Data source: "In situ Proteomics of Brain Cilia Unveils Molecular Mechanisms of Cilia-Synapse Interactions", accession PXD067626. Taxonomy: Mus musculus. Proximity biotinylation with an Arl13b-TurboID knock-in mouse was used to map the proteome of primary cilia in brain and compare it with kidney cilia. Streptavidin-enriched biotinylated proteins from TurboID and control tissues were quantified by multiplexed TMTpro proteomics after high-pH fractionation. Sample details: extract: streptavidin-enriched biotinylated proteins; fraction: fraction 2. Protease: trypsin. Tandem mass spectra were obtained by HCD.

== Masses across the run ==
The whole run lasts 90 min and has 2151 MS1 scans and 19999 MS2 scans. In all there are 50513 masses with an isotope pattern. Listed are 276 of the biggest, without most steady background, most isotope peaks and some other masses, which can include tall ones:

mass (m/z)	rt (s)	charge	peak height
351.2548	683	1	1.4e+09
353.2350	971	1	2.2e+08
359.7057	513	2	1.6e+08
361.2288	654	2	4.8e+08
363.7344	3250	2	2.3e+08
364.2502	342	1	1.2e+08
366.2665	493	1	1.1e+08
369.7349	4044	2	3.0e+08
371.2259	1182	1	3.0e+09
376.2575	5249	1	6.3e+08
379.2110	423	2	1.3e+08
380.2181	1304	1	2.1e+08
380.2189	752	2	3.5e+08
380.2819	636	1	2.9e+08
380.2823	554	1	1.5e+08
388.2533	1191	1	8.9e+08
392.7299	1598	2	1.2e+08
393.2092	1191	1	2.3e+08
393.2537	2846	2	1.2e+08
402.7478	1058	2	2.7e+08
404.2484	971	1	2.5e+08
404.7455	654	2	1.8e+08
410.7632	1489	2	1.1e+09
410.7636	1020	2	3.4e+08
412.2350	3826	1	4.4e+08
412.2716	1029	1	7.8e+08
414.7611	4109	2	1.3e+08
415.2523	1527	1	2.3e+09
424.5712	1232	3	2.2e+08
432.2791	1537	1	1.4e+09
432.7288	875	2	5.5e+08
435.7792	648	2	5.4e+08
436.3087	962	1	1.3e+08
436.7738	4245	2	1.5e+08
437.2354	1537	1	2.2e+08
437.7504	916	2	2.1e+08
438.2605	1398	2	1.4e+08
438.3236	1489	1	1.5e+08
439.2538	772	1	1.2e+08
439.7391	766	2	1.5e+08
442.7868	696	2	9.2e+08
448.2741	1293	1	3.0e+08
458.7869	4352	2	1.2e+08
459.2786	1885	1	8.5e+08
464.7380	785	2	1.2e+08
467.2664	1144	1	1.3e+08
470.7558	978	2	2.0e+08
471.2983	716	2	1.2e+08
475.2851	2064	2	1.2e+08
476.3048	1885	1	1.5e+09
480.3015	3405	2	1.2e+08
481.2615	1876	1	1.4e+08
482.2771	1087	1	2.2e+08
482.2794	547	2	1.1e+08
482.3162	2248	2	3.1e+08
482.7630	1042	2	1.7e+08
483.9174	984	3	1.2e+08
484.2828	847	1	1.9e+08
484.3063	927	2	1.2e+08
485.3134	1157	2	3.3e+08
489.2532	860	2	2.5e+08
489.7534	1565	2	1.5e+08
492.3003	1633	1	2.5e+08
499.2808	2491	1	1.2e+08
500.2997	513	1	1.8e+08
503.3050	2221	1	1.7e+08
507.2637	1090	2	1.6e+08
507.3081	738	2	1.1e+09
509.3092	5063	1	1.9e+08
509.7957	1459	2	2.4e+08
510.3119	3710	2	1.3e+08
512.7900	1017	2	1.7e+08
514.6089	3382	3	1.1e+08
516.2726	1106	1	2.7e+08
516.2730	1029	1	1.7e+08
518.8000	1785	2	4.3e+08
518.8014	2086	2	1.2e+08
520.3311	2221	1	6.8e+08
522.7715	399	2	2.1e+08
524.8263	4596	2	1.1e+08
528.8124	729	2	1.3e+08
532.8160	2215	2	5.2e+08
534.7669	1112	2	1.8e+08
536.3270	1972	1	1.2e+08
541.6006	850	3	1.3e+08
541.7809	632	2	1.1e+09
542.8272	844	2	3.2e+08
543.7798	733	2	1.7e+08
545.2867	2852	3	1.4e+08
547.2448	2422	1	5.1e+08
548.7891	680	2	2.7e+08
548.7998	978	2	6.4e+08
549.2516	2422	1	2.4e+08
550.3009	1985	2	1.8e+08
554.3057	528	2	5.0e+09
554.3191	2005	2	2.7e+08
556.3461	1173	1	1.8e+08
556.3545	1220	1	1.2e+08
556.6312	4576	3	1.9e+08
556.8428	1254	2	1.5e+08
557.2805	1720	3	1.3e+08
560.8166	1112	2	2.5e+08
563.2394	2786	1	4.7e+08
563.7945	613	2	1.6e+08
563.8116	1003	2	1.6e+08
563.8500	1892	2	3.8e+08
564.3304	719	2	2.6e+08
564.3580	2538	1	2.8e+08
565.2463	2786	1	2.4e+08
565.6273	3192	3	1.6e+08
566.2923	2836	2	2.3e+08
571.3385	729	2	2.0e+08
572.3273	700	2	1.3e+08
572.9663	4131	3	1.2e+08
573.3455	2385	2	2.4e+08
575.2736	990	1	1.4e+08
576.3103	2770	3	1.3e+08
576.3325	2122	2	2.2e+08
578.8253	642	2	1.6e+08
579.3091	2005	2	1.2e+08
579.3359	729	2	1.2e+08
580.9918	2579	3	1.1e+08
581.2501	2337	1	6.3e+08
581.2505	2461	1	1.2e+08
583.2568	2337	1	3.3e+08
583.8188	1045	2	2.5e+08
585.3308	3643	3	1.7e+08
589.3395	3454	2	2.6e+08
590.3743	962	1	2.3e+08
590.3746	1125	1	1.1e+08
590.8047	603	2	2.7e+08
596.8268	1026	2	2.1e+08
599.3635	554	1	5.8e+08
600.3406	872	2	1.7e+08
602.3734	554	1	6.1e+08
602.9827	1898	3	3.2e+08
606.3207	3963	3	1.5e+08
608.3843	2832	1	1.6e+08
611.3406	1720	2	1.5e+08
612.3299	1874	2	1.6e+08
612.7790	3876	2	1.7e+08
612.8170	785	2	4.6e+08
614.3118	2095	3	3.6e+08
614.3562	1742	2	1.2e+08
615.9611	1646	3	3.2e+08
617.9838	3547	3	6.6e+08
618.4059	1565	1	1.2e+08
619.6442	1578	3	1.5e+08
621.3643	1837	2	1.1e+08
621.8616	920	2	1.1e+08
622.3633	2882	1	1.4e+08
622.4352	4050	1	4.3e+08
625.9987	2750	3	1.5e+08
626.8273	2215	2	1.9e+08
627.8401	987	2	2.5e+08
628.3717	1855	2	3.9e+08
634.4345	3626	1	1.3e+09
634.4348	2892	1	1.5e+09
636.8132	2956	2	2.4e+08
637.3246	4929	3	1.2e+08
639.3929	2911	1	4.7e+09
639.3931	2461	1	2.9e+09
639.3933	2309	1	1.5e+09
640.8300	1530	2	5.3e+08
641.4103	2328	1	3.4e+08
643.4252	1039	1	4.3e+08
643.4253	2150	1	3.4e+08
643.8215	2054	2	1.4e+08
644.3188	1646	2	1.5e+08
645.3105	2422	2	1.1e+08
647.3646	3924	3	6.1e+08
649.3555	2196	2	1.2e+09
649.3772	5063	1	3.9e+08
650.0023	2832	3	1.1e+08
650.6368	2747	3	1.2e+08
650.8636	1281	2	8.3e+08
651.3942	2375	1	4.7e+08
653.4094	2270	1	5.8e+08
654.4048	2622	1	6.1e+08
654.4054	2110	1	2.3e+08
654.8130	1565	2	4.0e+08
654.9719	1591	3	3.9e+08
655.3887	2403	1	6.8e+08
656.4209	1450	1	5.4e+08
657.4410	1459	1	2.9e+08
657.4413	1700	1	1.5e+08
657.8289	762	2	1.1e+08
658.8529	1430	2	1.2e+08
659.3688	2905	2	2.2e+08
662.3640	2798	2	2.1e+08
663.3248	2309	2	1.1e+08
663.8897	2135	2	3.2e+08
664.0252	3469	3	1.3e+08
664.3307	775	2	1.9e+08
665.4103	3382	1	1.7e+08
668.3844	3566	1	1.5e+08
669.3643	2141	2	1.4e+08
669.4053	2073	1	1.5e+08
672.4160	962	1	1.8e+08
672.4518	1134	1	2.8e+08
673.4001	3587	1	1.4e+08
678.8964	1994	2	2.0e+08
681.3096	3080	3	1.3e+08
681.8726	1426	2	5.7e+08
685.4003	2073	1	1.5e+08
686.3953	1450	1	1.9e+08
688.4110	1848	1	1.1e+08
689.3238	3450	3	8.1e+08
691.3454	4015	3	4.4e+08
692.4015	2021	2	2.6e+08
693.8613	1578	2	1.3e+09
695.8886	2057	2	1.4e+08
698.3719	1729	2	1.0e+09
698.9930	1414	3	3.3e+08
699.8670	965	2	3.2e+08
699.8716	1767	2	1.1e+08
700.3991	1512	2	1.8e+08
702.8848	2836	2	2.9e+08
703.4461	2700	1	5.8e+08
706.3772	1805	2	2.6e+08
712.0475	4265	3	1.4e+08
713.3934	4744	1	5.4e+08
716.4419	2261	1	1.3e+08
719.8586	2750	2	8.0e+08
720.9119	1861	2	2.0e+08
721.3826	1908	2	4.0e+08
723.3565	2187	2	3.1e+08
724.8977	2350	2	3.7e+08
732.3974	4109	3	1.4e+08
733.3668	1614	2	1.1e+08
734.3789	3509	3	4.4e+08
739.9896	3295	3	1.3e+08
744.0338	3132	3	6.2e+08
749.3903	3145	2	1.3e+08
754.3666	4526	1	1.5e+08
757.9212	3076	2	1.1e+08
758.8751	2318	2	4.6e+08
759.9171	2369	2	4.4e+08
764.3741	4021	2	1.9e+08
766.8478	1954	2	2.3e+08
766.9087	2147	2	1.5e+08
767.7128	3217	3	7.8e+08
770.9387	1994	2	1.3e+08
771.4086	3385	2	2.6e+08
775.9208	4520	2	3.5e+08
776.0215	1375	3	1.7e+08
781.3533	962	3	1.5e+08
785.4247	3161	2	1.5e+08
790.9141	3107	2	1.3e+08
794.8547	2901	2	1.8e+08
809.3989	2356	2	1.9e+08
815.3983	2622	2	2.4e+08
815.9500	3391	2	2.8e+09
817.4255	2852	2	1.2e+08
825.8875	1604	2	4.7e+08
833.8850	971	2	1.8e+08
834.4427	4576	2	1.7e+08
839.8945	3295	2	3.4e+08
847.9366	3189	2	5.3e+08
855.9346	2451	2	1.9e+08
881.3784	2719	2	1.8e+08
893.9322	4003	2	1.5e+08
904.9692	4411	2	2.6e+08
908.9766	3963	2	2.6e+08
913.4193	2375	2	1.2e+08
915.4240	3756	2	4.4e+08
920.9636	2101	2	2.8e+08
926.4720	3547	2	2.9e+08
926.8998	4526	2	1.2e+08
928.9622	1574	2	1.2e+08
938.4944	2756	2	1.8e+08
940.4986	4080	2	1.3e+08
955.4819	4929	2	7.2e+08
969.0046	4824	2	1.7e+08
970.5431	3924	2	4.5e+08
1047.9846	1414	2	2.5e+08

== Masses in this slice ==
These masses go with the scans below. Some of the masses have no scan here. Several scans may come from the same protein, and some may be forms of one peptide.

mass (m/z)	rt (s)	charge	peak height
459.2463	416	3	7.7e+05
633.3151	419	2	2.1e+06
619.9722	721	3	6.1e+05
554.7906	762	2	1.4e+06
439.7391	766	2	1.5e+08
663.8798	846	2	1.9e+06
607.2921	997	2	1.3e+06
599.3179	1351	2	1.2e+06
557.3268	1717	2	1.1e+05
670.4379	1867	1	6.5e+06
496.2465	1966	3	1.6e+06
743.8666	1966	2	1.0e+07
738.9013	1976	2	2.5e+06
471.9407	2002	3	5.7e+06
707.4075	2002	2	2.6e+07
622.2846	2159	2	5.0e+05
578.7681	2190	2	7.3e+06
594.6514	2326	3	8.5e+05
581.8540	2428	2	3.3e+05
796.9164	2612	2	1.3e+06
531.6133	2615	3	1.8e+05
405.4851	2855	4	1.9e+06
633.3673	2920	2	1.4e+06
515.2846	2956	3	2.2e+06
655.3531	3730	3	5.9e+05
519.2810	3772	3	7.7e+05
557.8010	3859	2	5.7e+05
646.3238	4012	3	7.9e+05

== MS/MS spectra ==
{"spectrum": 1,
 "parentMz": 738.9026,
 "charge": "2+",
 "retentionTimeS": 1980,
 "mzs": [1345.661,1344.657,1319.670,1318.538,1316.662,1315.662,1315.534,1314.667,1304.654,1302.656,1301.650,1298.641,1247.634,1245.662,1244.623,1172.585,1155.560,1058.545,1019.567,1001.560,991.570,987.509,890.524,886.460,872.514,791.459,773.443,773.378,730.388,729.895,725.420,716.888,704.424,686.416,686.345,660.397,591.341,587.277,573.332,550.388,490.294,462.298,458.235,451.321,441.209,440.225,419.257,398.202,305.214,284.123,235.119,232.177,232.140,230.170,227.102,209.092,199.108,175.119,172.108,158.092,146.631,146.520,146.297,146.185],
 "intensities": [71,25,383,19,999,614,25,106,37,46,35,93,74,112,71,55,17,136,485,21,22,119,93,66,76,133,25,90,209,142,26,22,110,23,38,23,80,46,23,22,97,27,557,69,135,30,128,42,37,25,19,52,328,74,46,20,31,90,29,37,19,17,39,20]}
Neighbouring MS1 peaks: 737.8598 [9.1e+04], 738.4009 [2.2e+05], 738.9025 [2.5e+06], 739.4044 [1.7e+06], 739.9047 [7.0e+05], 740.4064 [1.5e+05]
Proposed sequence: [+304.2071]-NATLSVEPEGR - confident
Identified fragments: 175.119 is y_1+ | 232.140 is y_2+ | 458.235 is y_4+ | 587.277 is y_5+ | 686.345 is y_6+ | 773.378 is y_7+ | 886.460 is y_8+ | 987.509 is y_9+ | 1058.545 is y_10+ | 419.257 is b_1+ | 490.294 is b_2+ | 591.341 is b_3+ | 704.424 is b_4+ | 791.459 is b_5+ | 890.524 is b_6+ | 1019.567 is b_7+ | 1245.662 is b_9+ | 158.092 is y_1-NH3+ | 440.225 is y_4-H2O+ | 441.209 is y_4-NH3+ | 573.332 is b_3-H2O+ | 686.416 is b_4-H2O+ | 773.443 is b_5-H2O+ | 872.514 is b_6-H2O+ | 1001.560 is b_7-H2O+ | 462.298 is a_2+ | 991.570 is a_7+ | 729.895 is precursor-H2O++ | 730.388 is precursor-NH3++ | 199.108 is int(EP-CO) | 209.092 is int(EP-H2O) | 227.102 is int(EP) | 284.123 is int(PEG) | 305.214 is whole tag

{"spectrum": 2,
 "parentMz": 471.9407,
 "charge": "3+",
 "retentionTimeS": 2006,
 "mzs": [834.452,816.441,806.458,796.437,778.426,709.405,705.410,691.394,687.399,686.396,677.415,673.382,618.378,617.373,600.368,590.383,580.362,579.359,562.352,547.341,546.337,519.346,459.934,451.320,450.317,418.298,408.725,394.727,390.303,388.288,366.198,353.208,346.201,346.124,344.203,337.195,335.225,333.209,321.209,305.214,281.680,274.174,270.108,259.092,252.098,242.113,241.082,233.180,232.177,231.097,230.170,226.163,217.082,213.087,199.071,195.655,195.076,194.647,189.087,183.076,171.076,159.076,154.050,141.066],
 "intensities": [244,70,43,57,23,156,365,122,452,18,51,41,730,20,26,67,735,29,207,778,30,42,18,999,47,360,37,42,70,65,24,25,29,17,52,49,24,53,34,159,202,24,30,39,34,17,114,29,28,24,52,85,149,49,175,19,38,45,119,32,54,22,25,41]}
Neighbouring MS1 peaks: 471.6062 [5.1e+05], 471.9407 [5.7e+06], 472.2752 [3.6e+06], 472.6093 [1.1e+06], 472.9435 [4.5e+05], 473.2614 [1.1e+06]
Proposed sequence: [+304.2071]-LEASEEK[+304.2071] - confident
Identified fragments: 451.320 is y_1+ | 226.163 is y_1++ | 580.362 is y_2+ | 709.405 is y_3+ | 796.437 is y_4+ | 418.298 is b_1+ | 547.341 is b_2+ | 618.378 is b_3+ | 705.410 is b_4+ | 834.452 is b_5+ | 562.352 is y_2-H2O+ | 281.680 is y_2-H2O++ | 691.394 is y_3-H2O+ | 346.201 is y_3-H2O++ | 778.426 is y_4-H2O+ | 600.368 is b_3-H2O+ | 687.399 is b_4-H2O+ | 816.441 is b_5-H2O+ | 390.303 is a_1+ | 519.346 is a_2+ | 590.383 is a_3+ | 677.415 is a_4+ | 806.458 is a_5+ | 141.066 is int(AS-H2O) | 159.076 is int(AS) | 189.087 is int(SE-CO) | 199.071 is int(SE-H2O) | 217.082 is int(SE) | 231.097 is int(EE-CO) | 241.082 is int(EE-H2O) | 259.092 is int(EE) | 346.124 is int(SEE) | 305.214 is whole tag

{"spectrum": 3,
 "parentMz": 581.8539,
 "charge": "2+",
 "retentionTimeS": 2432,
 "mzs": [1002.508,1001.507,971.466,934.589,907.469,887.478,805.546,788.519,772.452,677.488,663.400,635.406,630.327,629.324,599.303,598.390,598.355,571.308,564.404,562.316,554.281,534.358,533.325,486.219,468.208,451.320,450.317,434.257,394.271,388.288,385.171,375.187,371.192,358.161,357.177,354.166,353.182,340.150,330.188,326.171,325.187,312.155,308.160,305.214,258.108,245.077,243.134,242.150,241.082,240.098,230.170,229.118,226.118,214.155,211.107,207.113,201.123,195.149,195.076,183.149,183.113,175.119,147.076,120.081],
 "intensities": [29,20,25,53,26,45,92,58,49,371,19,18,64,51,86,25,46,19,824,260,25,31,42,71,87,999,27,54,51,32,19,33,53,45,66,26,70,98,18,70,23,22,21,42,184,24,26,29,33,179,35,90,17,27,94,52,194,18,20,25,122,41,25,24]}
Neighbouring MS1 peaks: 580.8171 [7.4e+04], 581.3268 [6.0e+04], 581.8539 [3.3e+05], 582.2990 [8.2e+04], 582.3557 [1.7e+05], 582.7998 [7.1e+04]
Proposed sequence: EVEQLIK[+304.2071] - confident
Identified fragments: 451.320 is y_1+ | 564.404 is y_2+ | 677.488 is y_3+ | 805.546 is y_4+ | 934.589 is y_5+ | 229.118 is b_2+ | 358.161 is b_3+ | 486.219 is b_4+ | 599.303 is b_5+ | 788.519 is y_4-NH3+ | 211.107 is b_2-H2O+ | 340.150 is b_3-H2O+ | 468.208 is b_4-H2O+ | 201.123 is a_2+ | 571.308 is a_5+ | 214.155 is int(QL-CO) | 240.098 is int(EQ-H2O) | 242.150 is int(QL) | 258.108 is int(EQ) | 353.182 is int(EQL-H2O) | 357.177 is int(VEQ) | 371.192 is int(EQL) | 305.214 is whole tag

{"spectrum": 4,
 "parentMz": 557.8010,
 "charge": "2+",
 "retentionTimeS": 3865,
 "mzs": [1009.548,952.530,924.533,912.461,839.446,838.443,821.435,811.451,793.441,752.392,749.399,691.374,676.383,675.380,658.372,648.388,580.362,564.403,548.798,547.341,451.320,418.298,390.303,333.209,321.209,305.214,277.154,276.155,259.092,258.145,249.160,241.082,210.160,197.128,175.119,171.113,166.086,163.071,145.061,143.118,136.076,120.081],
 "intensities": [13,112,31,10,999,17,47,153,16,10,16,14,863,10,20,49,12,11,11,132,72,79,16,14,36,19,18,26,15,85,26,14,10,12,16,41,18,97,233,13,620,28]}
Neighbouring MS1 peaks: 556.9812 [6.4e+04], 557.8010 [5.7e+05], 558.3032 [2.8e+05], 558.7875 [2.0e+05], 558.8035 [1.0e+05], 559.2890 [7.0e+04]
Proposed sequence: [+304.2071]-LEEYLGS - confident
Identified fragments: 163.071 is y_2+ | 276.155 is y_3+ | 418.298 is b_1+ | 547.341 is b_2+ | 676.383 is b_3+ | 839.446 is b_4+ | 952.530 is b_5+ | 1009.548 is b_6+ | 145.061 is y_2-H2O+ | 258.145 is y_3-H2O+ | 658.372 is b_3-H2O+ | 821.435 is b_4-H2O+ | 390.303 is a_1+ | 648.388 is a_3+ | 811.451 is a_4+ | 924.533 is a_5+ | 548.798 is precursor-H2O++ | 143.118 is int(LG-CO) | 171.113 is int(LG) | 241.082 is int(EE-H2O) | 249.160 is int(YL-CO) | 259.092 is int(EE) | 277.154 is int(YL) | 136.076 is immonium Y | 305.214 is whole tag

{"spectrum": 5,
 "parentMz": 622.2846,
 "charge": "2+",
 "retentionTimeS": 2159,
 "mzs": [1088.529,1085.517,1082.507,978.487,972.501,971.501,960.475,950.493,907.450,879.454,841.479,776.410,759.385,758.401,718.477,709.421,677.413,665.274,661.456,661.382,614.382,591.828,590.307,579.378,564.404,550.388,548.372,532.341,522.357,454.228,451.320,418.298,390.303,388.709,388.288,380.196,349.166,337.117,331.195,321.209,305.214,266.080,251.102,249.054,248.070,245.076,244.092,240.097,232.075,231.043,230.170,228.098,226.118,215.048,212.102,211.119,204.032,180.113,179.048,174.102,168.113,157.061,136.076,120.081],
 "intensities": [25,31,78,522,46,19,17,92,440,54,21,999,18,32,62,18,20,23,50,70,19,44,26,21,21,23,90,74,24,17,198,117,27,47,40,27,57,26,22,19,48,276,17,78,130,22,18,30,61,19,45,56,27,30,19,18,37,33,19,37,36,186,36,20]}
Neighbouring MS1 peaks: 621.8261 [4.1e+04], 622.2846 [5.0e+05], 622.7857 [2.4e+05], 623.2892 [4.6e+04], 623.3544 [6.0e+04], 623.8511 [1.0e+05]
Proposed sequence: [+304.2071]-LNEDMAC[+57.0215]S - confident
Identified fragments: 266.080 is y_2+ | 337.117 is y_3+ | 418.298 is b_1+ | 532.341 is b_2+ | 661.382 is b_3+ | 776.410 is b_4+ | 907.450 is b_5+ | 978.487 is b_6+ | 248.070 is y_2-H2O+ | 758.401 is b_4-H2O+ | 759.385 is b_4-NH3+ | 960.475 is b_6-H2O+ | 390.303 is a_1+ | 879.454 is a_5+ | 950.493 is a_6+ | 232.075 is int(AC[+57.0215]) | 244.092 is int(NE) | 245.076 is int(ED) | 305.214 is whole tag

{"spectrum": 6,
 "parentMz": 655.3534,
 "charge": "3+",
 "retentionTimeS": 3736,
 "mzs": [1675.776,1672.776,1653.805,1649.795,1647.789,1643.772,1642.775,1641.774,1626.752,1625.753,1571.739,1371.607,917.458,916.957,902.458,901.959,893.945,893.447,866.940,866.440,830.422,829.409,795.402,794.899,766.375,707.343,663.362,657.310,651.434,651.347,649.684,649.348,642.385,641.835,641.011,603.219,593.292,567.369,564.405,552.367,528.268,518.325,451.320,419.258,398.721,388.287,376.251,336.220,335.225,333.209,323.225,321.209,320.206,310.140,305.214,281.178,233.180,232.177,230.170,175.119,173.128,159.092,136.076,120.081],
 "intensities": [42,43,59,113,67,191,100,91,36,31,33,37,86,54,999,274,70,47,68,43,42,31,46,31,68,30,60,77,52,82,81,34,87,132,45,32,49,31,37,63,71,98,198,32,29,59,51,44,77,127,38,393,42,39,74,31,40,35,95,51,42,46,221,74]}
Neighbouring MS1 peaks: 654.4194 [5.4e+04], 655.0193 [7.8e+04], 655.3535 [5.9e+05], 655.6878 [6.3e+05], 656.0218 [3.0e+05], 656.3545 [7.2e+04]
Proposed sequence: [+304.2071]-ASAEQIEEEVTK[+304.2071] plus a sodium ion in place of a proton (+21.982 Da), site not determined - possible
Identified fragments: 451.320 is y_1+ | 552.367 is y_2+ | 651.434 is y_3+ | 651.347 is y_8++ | 794.899 is y_11++ | 376.251 is b_1+ | 663.362 is b_4+ | 649.348 is precursor-H2O+++ | 305.214 is whole tag | 795.402 is y_11++ iso1

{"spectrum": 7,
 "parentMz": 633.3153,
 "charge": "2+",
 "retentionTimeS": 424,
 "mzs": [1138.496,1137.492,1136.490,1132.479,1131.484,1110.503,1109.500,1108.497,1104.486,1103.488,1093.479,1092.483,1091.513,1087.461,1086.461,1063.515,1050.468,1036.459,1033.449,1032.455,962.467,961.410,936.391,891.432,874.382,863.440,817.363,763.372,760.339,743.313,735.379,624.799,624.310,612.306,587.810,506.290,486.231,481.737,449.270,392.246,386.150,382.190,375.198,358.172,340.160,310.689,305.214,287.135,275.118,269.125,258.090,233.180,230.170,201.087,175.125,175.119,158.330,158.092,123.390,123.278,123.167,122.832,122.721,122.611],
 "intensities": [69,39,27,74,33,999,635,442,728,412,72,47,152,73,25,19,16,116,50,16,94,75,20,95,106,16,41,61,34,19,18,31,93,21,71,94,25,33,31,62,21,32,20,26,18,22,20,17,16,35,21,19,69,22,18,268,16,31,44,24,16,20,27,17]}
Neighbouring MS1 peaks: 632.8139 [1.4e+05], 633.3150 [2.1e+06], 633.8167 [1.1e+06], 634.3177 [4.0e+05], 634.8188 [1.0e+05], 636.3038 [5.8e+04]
Proposed sequence: [+304.2071]-SGGPC[+57.0215]QAER - confident
Identified fragments: 175.119 is y_1+ | 375.198 is y_3+ | 760.339 is y_6+ | 817.363 is y_7+ | 874.382 is y_8+ | 392.246 is b_1+ | 449.270 is b_2+ | 506.290 is b_3+ | 763.372 is b_5+ | 891.432 is b_6+ | 962.467 is b_7+ | 1091.513 is b_8+ | 158.092 is y_1-NH3+ | 287.135 is y_2-NH3+ | 358.172 is y_3-NH3+ | 486.231 is y_4-NH3+ | 743.313 is y_6-NH3+ | 735.379 is a_5+ | 863.440 is a_6+ | 1063.515 is a_8+ | 624.310 is precursor-H2O++ | 624.799 is precursor-NH3++ | 386.150 is int(PC[+57.0215]Q) | 305.214 is whole tag

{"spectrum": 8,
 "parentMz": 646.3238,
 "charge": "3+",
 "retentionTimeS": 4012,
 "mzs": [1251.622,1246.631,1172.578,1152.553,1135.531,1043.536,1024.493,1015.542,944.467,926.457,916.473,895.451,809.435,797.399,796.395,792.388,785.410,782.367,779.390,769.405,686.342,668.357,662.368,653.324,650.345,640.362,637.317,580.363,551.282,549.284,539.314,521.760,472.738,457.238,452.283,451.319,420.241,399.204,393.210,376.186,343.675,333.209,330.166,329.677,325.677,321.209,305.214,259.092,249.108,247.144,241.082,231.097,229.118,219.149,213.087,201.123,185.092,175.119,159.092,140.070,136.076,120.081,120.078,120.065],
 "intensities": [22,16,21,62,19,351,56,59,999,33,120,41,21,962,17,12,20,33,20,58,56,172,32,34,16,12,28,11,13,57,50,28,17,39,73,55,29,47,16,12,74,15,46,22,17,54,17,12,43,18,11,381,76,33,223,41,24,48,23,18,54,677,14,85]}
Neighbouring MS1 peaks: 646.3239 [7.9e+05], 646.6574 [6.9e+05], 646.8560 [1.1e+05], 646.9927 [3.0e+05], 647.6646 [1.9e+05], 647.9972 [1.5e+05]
Proposed sequence: [+304.2071]-DEHVQELESYIDR - probable
Identified fragments: 175.119 is y_1+ | 653.324 is y_5+ | 782.367 is y_6+ | 895.451 is y_7+ | 1024.493 is y_8+ | 1152.553 is y_9+ | 1251.622 is y_10+ | 420.241 is b_1+ | 549.284 is b_2+ | 686.342 is b_3+ | 343.675 is b_3++ | 785.410 is b_4+ | 393.210 is b_4++ | 457.238 is b_5++ | 521.760 is b_6++ | 1135.531 is y_9-NH3+ | 136.076 is immonium Y | 305.214 is whole tag

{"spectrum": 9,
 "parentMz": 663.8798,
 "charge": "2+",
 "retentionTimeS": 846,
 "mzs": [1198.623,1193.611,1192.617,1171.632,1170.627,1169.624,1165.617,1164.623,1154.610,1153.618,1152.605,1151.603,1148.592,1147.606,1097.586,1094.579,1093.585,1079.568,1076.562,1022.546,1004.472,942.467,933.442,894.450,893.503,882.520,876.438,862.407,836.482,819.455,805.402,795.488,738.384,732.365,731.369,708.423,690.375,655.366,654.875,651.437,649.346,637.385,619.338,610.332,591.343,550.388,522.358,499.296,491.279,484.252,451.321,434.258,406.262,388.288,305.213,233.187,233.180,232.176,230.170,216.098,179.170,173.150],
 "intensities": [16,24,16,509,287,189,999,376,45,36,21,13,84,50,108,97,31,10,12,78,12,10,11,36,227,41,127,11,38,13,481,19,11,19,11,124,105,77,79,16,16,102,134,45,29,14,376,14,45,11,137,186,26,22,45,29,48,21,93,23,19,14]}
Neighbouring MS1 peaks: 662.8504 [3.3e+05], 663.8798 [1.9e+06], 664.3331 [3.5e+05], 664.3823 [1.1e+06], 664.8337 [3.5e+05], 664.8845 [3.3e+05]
Proposed sequence: [+304.2071]-EGQADAK[+304.2071] - confident
Identified fragments: 451.321 is y_1+ | 522.358 is y_2+ | 637.385 is y_3+ | 708.423 is y_4+ | 836.482 is y_5+ | 893.503 is y_6+ | 434.258 is b_1+ | 491.279 is b_2+ | 619.338 is b_3+ | 690.375 is b_4+ | 805.402 is b_5+ | 876.438 is b_6+ | 819.455 is y_5-NH3+ | 406.262 is a_1+ | 591.343 is a_3+ | 654.875 is precursor-H2O++ | 655.366 is precursor-NH3++ | 305.213 is whole tag

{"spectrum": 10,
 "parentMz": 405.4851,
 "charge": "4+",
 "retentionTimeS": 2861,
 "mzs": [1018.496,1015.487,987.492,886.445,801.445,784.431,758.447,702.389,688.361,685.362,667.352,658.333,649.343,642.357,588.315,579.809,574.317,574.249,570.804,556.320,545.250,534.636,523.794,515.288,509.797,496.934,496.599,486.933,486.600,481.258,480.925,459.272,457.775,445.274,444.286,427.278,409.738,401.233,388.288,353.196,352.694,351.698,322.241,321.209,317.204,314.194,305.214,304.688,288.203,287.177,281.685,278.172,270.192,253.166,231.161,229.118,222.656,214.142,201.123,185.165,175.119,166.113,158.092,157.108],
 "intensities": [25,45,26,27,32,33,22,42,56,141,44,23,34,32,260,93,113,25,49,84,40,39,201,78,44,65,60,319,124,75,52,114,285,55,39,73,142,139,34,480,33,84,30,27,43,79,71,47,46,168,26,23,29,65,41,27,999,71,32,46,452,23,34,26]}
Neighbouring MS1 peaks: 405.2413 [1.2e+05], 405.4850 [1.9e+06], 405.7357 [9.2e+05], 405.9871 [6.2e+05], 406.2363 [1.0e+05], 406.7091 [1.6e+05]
Proposed sequence: [+304.2071]-REDLVEEIRR - confident
Identified fragments: 175.119 is y_1+ | 166.113 is y_2++ | 222.656 is y_3++ | 287.177 is y_4++ | 702.389 is y_5+ | 351.698 is y_5++ | 401.233 is y_6++ | 457.775 is y_7++ | 515.288 is y_8++ | 579.809 is y_9++ | 231.161 is b_1++ | 353.196 is b_3++ | 409.738 is b_4++ | 459.272 is b_5++ | 523.794 is b_6++ | 588.315 is b_7++ | 157.108 is y_1-H2O+ | 158.092 is y_1-NH3+ | 314.194 is y_2-NH3+ | 427.278 is y_3-NH3+ | 214.142 is y_3-NH3++ | 556.320 is y_4-NH3+ | 278.172 is y_4-H2O++ | 685.362 is y_5-NH3+ | 784.431 is y_6-NH3+ | 570.804 is y_9-H2O++ | 688.361 is b_3-NH3+ | 201.123 is int(DL-CO) | 229.118 is int(DL) | 270.192 is int(IR) | 305.214 is whole tag

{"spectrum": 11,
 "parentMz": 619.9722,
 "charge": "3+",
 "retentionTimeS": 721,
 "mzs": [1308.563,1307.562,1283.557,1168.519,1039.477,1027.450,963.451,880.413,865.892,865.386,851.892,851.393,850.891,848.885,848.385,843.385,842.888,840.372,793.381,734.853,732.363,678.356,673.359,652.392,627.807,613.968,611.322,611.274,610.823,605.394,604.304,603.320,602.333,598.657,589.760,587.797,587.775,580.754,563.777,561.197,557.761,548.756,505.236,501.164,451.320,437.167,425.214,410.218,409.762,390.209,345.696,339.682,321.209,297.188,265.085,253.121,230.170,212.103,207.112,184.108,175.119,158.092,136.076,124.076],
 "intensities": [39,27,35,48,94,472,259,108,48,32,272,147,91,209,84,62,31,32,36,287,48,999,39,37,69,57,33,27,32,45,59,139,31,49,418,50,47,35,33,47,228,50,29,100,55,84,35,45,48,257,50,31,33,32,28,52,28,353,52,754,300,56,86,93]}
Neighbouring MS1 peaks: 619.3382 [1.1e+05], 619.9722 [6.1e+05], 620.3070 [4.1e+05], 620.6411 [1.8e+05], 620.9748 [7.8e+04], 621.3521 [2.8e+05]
Proposed sequence: [+304.2071]-NRDEGSYQVDQSR - confident
Identified fragments: 175.119 is y_1+ | 390.209 is y_3+ | 505.236 is y_4+ | 253.121 is y_4++ | 604.304 is y_5+ | 732.363 is y_6+ | 1039.477 is y_9+ | 1168.519 is y_10+ | 1283.557 is y_11+ | 345.696 is b_3++ | 410.218 is b_4++ | 563.777 is b_7++ | 627.807 is b_8++ | 734.853 is b_10++ | 158.092 is y_1-NH3+ | 673.359 is b_3-NH3+ | 613.968 is precursor-H2O+++ | 437.167 is int(EGSY) | 136.076 is immonium Y

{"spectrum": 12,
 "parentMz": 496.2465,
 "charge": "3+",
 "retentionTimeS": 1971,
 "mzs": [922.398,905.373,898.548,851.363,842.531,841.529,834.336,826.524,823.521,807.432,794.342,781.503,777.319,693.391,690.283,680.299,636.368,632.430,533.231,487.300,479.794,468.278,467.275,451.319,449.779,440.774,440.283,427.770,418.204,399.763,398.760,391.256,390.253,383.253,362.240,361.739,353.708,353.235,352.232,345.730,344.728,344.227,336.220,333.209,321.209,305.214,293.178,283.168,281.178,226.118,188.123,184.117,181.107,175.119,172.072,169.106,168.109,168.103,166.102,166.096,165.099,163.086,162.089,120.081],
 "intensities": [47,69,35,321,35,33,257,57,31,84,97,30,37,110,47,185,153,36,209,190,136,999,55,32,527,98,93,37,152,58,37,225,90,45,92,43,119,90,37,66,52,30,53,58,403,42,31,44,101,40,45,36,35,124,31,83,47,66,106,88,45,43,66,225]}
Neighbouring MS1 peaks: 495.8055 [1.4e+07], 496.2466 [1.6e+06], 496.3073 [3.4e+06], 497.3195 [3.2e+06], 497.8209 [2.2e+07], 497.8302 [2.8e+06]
Proposed sequence: [+304.2071]-YPAGNFDNER - confident
Identified fragments: 175.119 is y_1+ | 418.204 is y_3+ | 533.231 is y_4+ | 680.299 is y_5+ | 794.342 is y_6+ | 851.363 is y_7+ | 922.398 is y_8+ | 468.278 is b_1+ | 636.368 is b_3+ | 693.391 is b_4+ | 807.432 is b_5+ | 777.319 is y_6-NH3+ | 834.336 is y_7-NH3+ | 905.373 is y_8-NH3+ | 440.283 is a_1+ | 172.072 is int(GN) | 226.118 is int(PAG) | 120.081 is immonium F | 305.214 is whole tag

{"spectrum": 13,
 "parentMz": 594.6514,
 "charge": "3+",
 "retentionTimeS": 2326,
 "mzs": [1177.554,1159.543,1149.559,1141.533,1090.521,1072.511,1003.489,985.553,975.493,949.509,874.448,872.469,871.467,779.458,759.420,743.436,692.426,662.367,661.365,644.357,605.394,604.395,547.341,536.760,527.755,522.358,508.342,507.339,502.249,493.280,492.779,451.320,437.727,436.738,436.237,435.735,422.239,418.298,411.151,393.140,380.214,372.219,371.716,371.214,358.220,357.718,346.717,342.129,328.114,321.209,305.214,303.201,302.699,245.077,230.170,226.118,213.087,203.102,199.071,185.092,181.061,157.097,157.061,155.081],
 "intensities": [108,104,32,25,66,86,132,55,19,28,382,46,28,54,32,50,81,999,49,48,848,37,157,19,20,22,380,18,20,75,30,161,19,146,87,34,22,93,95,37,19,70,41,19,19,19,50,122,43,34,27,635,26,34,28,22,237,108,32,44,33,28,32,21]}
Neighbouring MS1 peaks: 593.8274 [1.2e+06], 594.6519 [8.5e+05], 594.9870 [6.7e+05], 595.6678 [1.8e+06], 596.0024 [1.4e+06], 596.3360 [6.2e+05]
Proposed sequence: [+304.2071]-LEDPDESSPGK[+304.2071] - confident
Identified fragments: 451.320 is y_1+ | 508.342 is y_2+ | 605.394 is y_3+ | 303.201 is y_3++ | 692.426 is y_4+ | 346.717 is y_4++ | 779.458 is y_5+ | 418.298 is b_1+ | 547.341 is b_2+ | 662.367 is b_3+ | 759.420 is b_4+ | 874.448 is b_5+ | 1003.489 is b_6+ | 1090.521 is b_7+ | 1177.554 is b_8+ | 644.357 is b_3-H2O+ | 1072.511 is b_7-H2O+ | 1159.543 is b_8-H2O+ | 975.493 is a_6+ | 1149.559 is a_8+ | 155.081 is int(PG) | 157.097 is int(SP-CO) | 185.092 is int(SP) | 213.087 is int(DP) | 245.077 is int(ED) | 328.114 is int(DPD) | 342.129 is int(EDP) | 305.214 is whole tag

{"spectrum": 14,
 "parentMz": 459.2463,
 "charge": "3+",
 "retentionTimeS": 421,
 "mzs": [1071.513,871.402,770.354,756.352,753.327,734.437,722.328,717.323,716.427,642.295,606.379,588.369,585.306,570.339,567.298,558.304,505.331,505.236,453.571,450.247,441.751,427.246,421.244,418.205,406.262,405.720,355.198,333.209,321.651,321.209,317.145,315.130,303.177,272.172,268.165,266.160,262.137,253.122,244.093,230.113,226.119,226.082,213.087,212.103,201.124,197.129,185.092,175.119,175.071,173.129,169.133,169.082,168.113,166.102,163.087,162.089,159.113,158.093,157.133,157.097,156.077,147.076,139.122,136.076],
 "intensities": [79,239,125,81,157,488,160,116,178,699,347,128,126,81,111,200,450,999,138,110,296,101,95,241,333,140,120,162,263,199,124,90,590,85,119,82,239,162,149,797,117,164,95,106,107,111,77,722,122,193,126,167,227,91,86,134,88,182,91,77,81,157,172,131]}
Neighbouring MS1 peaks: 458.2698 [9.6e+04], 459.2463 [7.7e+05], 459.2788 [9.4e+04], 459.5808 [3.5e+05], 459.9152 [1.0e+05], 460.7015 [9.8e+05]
Proposed sequence: [+304.2071]-TVTQHSN[+0.9840]GAR - confident
Identified fragments: 175.119 is y_1+ | 303.177 is y_3+ | 418.205 is y_4+ | 505.236 is y_5+ | 253.122 is y_5++ | 642.295 is y_6+ | 321.651 is y_6++ | 770.354 is y_7+ | 871.402 is y_8+ | 406.262 is b_1+ | 505.331 is b_2+ | 606.379 is b_3+ | 734.437 is b_4+ | 158.093 is y_1-NH3+ | 753.327 is y_7-NH3+ | 588.369 is b_3-H2O+ | 716.427 is b_4-H2O+ | 427.246 is b_5-H2O++ | 453.571 is precursor-NH3+++ | 173.129 is int(VT-CO) | 201.124 is int(VT) | 212.103 is int(TQ-H2O) | 230.113 is int(TQ) | 244.093 is int(N[+0.9840]GA)

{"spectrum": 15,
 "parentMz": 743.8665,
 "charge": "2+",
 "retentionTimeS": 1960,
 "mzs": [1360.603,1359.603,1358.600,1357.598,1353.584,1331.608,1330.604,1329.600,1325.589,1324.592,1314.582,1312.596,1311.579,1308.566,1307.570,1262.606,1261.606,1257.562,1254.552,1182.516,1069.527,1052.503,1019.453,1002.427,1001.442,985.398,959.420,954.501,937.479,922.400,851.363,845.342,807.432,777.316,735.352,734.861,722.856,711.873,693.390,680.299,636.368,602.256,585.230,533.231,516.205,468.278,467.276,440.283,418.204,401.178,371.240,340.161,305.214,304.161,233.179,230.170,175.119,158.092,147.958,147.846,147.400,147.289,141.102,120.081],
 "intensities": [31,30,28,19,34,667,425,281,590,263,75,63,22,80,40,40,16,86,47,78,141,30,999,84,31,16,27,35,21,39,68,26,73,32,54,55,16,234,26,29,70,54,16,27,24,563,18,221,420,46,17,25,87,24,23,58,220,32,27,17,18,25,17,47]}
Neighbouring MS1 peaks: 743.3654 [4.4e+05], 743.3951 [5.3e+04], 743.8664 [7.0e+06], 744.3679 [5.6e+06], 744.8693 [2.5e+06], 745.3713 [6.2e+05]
Same neutral mass as scan 12, in a different charge state and at about the same time. Shared peaks include that scan's b_4+, b_5+, y_1+, y_3+, y_4+, y_5+, y_7+ and y_8+.
Proposed sequence: [+304.2071]-YPAGNFDNER - confident
Identified fragments: 175.119 is y_1+ | 304.161 is y_2+ | 418.204 is y_3+ | 533.231 is y_4+ | 680.299 is y_5+ | 851.363 is y_7+ | 922.400 is y_8+ | 1019.453 is y_9+ | 468.278 is b_1+ | 636.368 is b_3+ | 693.390 is b_4+ | 807.432 is b_5+ | 954.501 is b_6+ | 1069.527 is b_7+ | 158.092 is y_1-NH3+ | 401.178 is y_3-NH3+ | 516.205 is y_4-NH3+ | 777.316 is y_6-NH3+ | 1001.442 is y_9-H2O+ | 1002.427 is y_9-NH3+ | 937.479 is b_6-NH3+ | 1052.503 is b_7-NH3+ | 440.283 is a_1+ | 734.861 is precursor-H2O++ | 735.352 is precursor-NH3++ | 340.161 is int(PAGN) | 602.256 is int(PAGNFD) | 120.081 is immonium F | 305.214 is whole tag

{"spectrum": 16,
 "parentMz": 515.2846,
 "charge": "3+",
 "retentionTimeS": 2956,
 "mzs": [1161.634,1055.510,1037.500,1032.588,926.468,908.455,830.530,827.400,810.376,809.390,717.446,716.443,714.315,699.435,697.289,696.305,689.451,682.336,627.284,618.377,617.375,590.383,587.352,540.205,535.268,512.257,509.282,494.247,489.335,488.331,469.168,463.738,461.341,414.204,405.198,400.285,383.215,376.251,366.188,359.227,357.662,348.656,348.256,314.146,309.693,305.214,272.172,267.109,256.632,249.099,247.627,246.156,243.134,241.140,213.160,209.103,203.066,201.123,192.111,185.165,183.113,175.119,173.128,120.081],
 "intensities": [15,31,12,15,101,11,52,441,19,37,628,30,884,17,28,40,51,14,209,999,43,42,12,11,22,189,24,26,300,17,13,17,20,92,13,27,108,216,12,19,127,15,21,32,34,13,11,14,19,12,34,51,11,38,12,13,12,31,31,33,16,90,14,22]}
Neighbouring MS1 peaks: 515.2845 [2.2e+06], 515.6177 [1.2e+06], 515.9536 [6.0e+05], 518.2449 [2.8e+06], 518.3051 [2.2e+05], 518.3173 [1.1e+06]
Proposed sequence: [+304.2071]-AIEVLSDEHAR - confident
Identified fragments: 175.119 is y_1+ | 246.156 is y_2+ | 383.215 is y_3+ | 192.111 is y_3++ | 512.257 is y_4+ | 256.632 is y_4++ | 627.284 is y_5+ | 314.146 is y_5++ | 714.315 is y_6+ | 357.662 is y_6++ | 827.400 is y_7+ | 414.204 is y_7++ | 926.468 is y_8+ | 463.738 is y_8++ | 1055.510 is y_9+ | 376.251 is b_1+ | 489.335 is b_2+ | 618.377 is b_3+ | 717.446 is b_4+ | 830.530 is b_5+ | 1032.588 is b_7+ | 1161.634 is b_8+ | 366.188 is y_3-NH3+ | 494.247 is y_4-H2O+ | 247.627 is y_4-H2O++ | 696.305 is y_6-H2O+ | 697.289 is y_6-NH3+ | 348.656 is y_6-H2O++ | 809.390 is y_7-H2O+ | 810.376 is y_7-NH3+ | 405.198 is y_7-H2O++ | 908.455 is y_8-H2O+ | 1037.500 is y_9-H2O+ | 699.435 is b_4-H2O+ | 348.256 is a_1+ | 461.341 is a_2+ | 590.383 is a_3+ | 689.451 is a_4+ | 509.282 is precursor-H2O+++ | 173.128 is int(LS-CO) | 183.113 is int(LS-H2O) | 185.165 is int(VL-CO) | 201.123 is int(LS) | 203.066 is int(SD) | 209.103 is int(HA) | 213.160 is int(VL) | 243.134 is int(IE) | 249.099 is int(EH-H2O) | 267.109 is int(EH) | 469.168 is int(SDEH) | 305.214 is whole tag

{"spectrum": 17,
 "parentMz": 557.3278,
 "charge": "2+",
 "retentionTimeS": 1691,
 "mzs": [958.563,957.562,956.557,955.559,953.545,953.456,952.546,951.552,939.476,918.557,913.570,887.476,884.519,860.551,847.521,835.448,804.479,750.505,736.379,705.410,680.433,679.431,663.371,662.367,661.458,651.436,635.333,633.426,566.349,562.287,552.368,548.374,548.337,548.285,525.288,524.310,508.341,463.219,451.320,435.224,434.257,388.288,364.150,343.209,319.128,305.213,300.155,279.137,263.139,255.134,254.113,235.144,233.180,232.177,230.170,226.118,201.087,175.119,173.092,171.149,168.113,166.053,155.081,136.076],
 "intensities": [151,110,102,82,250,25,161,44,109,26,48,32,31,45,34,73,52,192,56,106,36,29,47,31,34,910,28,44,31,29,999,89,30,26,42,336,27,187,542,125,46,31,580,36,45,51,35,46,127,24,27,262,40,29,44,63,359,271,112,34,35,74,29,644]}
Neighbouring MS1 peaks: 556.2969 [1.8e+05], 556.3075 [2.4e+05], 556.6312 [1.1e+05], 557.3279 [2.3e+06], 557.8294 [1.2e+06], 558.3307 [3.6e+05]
Proposed sequence: AEYVVTK[+304.2071] - probable
Identified fragments: 451.320 is y_1+ | 552.368 is y_2+ | 651.436 is y_3+ | 750.505 is y_4+ | 913.570 is y_5+ | 201.087 is b_2+ | 364.150 is b_3+ | 463.219 is b_4+ | 562.287 is b_5+ | 633.426 is y_3-H2O+ | 173.092 is a_2+ | 435.224 is a_4+ | 235.144 is int(YV-CO) | 263.139 is int(YV) | 136.076 is immonium Y | 305.213 is whole tag

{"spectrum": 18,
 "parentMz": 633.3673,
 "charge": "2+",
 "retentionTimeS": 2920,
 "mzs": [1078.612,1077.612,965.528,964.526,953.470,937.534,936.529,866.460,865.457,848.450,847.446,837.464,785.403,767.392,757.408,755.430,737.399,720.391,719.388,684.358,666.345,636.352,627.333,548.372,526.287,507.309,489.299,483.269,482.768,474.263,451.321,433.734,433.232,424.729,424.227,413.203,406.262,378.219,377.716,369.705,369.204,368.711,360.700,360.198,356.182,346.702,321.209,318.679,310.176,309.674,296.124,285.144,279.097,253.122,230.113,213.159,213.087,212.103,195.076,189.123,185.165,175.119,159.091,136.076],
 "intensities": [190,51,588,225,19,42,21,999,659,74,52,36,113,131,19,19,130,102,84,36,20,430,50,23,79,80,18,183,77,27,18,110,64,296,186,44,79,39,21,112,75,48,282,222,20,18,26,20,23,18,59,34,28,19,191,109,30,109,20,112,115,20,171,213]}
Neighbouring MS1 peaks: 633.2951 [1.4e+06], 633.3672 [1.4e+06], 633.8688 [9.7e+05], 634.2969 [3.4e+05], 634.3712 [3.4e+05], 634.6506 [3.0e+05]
Proposed sequence: [+304.2071]-TTETQVLVA - confident
Identified fragments: 189.123 is y_2+ | 406.262 is b_1+ | 507.309 is b_2+ | 636.352 is b_3+ | 737.399 is b_4+ | 865.457 is b_5+ | 964.526 is b_6+ | 1077.612 is b_7+ | 489.299 is b_2-H2O+ | 719.388 is b_4-H2O+ | 847.446 is b_5-H2O+ | 837.464 is a_5+ | 936.529 is a_6+

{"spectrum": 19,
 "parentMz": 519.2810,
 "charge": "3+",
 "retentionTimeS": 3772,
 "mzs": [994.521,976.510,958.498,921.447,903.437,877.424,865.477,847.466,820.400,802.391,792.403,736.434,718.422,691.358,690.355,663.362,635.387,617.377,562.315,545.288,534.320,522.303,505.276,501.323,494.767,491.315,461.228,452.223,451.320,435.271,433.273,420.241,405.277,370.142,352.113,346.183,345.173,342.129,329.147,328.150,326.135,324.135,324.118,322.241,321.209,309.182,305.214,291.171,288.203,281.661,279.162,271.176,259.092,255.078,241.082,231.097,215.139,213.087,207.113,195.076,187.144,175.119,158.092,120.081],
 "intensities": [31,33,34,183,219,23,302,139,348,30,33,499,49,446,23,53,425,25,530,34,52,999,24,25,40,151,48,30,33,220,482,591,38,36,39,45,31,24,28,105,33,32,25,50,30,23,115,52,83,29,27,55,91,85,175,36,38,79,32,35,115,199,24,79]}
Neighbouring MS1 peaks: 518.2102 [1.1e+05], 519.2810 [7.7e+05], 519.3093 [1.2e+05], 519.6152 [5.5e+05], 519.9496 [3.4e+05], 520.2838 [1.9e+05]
Proposed sequence: [+304.2071]-QEEETLSFIR - confident
Identified fragments: 175.119 is y_1+ | 288.203 is y_2+ | 435.271 is y_3+ | 522.303 is y_4+ | 635.387 is y_5+ | 736.434 is y_6+ | 865.477 is y_7+ | 994.521 is y_8+ | 433.273 is b_1+ | 562.315 is b_2+ | 691.358 is b_3+ | 820.400 is b_4+ | 921.447 is b_5+ | 158.092 is y_1-NH3+ | 271.176 is y_2-NH3+ | 505.276 is y_4-NH3+ | 617.377 is y_5-H2O+ | 718.422 is y_6-H2O+ | 847.466 is y_7-H2O+ | 976.510 is y_8-H2O+ | 545.288 is b_2-NH3+ | 802.391 is b_4-H2O+ | 903.437 is b_5-H2O+ | 405.277 is a_1+ | 534.320 is a_2+ | 663.362 is a_3+ | 792.403 is a_4+ | 187.144 is int(TL-CO) | 213.087 is int(ET-H2O) | 215.139 is int(TL) | 231.097 is int(ET) | 241.082 is int(EE-H2O) | 259.092 is int(EE) | 120.081 is immonium F | 305.214 is whole tag

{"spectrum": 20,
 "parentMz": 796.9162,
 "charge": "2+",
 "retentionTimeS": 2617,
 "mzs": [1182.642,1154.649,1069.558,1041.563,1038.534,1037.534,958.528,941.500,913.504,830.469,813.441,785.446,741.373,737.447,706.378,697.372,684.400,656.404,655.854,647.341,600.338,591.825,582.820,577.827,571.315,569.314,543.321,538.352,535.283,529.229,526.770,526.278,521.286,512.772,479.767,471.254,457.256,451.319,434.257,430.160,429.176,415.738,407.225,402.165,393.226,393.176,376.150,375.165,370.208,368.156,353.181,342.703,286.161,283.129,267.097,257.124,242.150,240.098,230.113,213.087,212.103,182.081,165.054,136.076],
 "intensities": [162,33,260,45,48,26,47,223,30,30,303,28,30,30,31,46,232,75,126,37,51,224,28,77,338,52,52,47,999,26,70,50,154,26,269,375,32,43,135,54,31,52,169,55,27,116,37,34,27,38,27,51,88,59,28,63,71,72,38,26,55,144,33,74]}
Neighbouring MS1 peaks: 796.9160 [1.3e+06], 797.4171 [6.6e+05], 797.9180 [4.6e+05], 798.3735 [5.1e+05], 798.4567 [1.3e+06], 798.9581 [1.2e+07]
Proposed sequence: [+304.2071]-EHIEQQIQTY - confident
Identified fragments: 182.081 is y_1+ | 283.129 is y_2+ | 434.257 is b_1+ | 571.315 is b_2+ | 684.400 is b_3+ | 813.441 is b_4+ | 941.500 is b_5+ | 471.254 is b_5++ | 1069.558 is b_6+ | 535.283 is b_6++ | 1182.642 is b_7+ | 591.825 is b_7++ | 655.854 is b_8++ | 706.378 is b_9++ | 393.176 is y_3-H2O+ | 526.278 is b_6-H2O++ | 526.770 is b_6-NH3++ | 582.820 is b_7-H2O++ | 647.341 is b_8-NH3++ | 697.372 is b_9-H2O++ | 543.321 is a_2+ | 656.404 is a_3+ | 785.446 is a_4+ | 913.504 is a_5+ | 1041.563 is a_6+ | 1154.649 is a_7+ | 212.103 is int(QT-H2O) | 230.113 is int(QT) | 242.150 is int(QI) | 257.124 is int(QQ) | 370.208 is int(QQI) | 136.076 is immonium Y

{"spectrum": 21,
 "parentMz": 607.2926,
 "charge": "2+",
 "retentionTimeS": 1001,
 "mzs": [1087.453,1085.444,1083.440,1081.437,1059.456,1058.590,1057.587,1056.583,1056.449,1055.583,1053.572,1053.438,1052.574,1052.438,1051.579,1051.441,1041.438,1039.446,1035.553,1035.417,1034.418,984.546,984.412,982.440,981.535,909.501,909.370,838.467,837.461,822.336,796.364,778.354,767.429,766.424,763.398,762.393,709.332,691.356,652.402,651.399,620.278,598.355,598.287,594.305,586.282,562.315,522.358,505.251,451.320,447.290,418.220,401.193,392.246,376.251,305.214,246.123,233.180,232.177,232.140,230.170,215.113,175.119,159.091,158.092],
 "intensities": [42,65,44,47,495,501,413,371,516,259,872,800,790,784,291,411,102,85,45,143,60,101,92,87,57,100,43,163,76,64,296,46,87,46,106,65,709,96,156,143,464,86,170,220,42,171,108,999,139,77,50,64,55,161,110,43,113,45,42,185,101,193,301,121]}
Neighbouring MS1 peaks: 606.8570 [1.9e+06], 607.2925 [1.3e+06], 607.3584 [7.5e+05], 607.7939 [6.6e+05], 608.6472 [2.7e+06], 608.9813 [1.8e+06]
Proposed sequence: [+304.2071]-SSDDSWGR - confident
Identified fragments: 175.119 is y_1+ | 232.140 is y_2+ | 418.220 is y_3+ | 505.251 is y_4+ | 620.278 is y_5+ | 822.336 is y_7+ | 392.246 is b_1+ | 594.305 is b_3+ | 709.332 is b_4+ | 796.364 is b_5+ | 982.440 is b_6+ | 158.092 is y_1-NH3+ | 215.113 is y_2-NH3+ | 401.193 is y_3-NH3+ | 778.354 is b_5-H2O+ | 598.287 is precursor-H2O++ | 159.091 is immonium W | 305.214 is whole tag

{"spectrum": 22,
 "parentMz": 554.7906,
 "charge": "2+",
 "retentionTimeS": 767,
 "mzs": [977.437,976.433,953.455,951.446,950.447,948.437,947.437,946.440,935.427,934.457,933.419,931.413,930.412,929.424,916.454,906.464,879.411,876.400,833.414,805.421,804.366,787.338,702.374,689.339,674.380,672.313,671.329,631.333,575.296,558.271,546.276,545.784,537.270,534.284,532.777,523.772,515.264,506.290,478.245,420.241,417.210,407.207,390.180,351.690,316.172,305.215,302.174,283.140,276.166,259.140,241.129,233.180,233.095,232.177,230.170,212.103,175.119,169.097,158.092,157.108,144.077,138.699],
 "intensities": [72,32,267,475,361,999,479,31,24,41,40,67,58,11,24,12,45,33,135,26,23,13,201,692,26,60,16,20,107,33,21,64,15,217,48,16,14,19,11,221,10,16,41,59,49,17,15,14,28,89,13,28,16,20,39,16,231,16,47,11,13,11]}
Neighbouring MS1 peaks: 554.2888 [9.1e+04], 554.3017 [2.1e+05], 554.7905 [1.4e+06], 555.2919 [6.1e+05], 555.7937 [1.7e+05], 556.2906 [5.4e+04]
Proposed sequence: [+304.2071]-DNPAMTR - confident
Identified fragments: 175.119 is y_1+ | 276.166 is y_2+ | 407.207 is y_3+ | 478.245 is y_4+ | 575.296 is y_5+ | 689.339 is y_6+ | 420.241 is b_1+ | 534.284 is b_2+ | 631.333 is b_3+ | 702.374 is b_4+ | 833.414 is b_5+ | 934.457 is b_6+ | 157.108 is y_1-H2O+ | 158.092 is y_1-NH3+ | 259.140 is y_2-NH3+ | 390.180 is y_3-NH3+ | 558.271 is y_5-NH3+ | 671.329 is y_6-H2O+ | 672.313 is y_6-NH3+ | 916.454 is b_6-H2O+ | 506.290 is a_2+ | 674.380 is a_4+ | 805.421 is a_5+ | 906.464 is a_6+ | 545.784 is precursor-H2O++ | 546.276 is precursor-NH3++ | 283.140 is int(NPA) | 305.215 is whole tag

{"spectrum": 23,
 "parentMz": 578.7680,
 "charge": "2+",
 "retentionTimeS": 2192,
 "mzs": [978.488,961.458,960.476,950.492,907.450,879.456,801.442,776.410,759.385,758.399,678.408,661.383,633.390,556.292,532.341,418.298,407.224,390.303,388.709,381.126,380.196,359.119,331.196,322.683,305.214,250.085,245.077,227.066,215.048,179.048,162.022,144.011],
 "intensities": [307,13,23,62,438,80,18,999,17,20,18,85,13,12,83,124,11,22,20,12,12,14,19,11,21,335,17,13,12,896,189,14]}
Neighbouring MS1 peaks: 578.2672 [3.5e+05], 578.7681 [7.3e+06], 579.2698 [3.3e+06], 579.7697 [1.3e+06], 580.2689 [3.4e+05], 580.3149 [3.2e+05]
Against scan 5, the neutral mass is about 87.03 Da lighter. Recurring here: scan 5's b_1+, b_2+, b_3+, b_4+, b_5+ and b_6+. Shifted by that mass: scan 5's y_2+ to 179.048 (y_1+ here), y_3+ to 250.085 (y_2+ here).
Proposed sequence: [+304.2071]-LNEDMAC[+57.0215] - confident
Identified fragments: 179.048 is y_1+ | 250.085 is y_2+ | 381.126 is y_3+ | 418.298 is b_1+ | 532.341 is b_2+ | 661.383 is b_3+ | 776.410 is b_4+ | 907.450 is b_5+ | 978.488 is b_6+ | 758.399 is b_4-H2O+ | 759.385 is b_4-NH3+ | 960.476 is b_6-H2O+ | 961.458 is b_6-NH3+ | 390.303 is a_1+ | 633.390 is a_3+ | 879.456 is a_5+ | 950.492 is a_6+ | 227.066 is int(ED-H2O) | 245.077 is int(ED) | 359.119 is int(NED) | 305.214 is whole tag

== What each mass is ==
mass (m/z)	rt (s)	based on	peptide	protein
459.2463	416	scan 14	[+304.2071]-TVTQHSN[+0.9840]GAR	Nrxn2
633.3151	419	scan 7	[+304.2071]-SGGPC[+57.0215]QAER	Nrxn2
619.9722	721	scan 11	[+304.2071]-NRDEGSYQVDQSR	Nrxn2
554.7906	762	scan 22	[+304.2071]-DNPAMTR	Hars1
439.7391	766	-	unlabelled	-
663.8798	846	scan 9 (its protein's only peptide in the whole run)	[+304.2071]-EGQADAK[+304.2071]	Kctd16 (rests on one peptide)
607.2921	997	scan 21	[+304.2071]-SSDDSWGR	Rab11fip5
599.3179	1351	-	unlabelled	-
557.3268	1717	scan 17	AEYVVTK[+304.2071]	Ndufs7
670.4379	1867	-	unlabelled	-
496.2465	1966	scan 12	[+304.2071]-YPAGNFDNER	Nrxn2
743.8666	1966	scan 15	[+304.2071]-YPAGNFDNER	Nrxn2
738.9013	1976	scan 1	[+304.2071]-NATLSVEPEGR	Acot2
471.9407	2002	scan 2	[+304.2071]-LEASEEK[+304.2071]	Hars1
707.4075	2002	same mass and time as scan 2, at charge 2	[+304.2071]-LEASEEK[+304.2071]	Hars1
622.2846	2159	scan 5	[+304.2071]-LNEDMAC[+57.0215]S	Psma4
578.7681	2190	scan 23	[+304.2071]-LNEDMAC[+57.0215]	Psma4
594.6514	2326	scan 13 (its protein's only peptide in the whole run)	[+304.2071]-LEDPDESSPGK[+304.2071]	Rftn2 (rests on one peptide)
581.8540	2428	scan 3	EVEQLIK[+304.2071]	Psma4
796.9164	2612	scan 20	[+304.2071]-EHIEQQIQTY	Exoc7
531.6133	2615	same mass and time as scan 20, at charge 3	[+304.2071]-EHIEQQIQTY	Exoc7
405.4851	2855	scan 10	[+304.2071]-REDLVEEIRR	Hars1
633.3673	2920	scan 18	[+304.2071]-TTETQVLVA	Hars1
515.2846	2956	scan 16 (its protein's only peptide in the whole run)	[+304.2071]-AIEVLSDEHAR	Xab2 (rests on one peptide)
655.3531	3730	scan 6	[+304.2071]-ASAEQIEEEVTK[+304.2071], carrying a sodium ion in place of a proton (+21.982 Da) at an undetermined site (only a guess)	Hars1, if the peptide is right
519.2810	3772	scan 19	[+304.2071]-QEEETLSFIR	Exoc7
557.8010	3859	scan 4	[+304.2071]-LEEYLGS	Exoc7
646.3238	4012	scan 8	[+304.2071]-DEHVQELESYIDR	Rab11fip5

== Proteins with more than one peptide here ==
- Scans 2, 10, 18 and 22: 4 peptides of Histidine--tRNA ligase, cytoplasmic (Hars1, Q61035). These scans cover residues 159-165, 397-403, 406-414 and 491-500 of its 509 residues. Scan 6 may belong here too.
- Scans 3, 5 and 23: 3 peptides of Proteasome subunit alpha type-4 (Psma4, Q9R1P0). These scans cover residues 68-75 and 232-238 of its 261 residues.
- Scans 4, 19 and 20: 3 peptides of Exocyst complex component 7 (Exoc7, O35250). These scans cover residues 20-29, 109-115 and 572-581 of its 697 residues.
- Scans 7, 11, 12, 14 and 15: 4 peptides of Neurexin-2 (Nrxn2, E9Q7X7). These scans cover residues 1022-1031, 1250-1259, 1473-1481 and 1660-1672 of its 1710 residues.
- Scans 8 and 21: 2 peptides of Rab11 family-interacting protein 5 (Rab11fip5, Q8R361). These scans cover residues 382-389 and 612-624 of its 645 residues.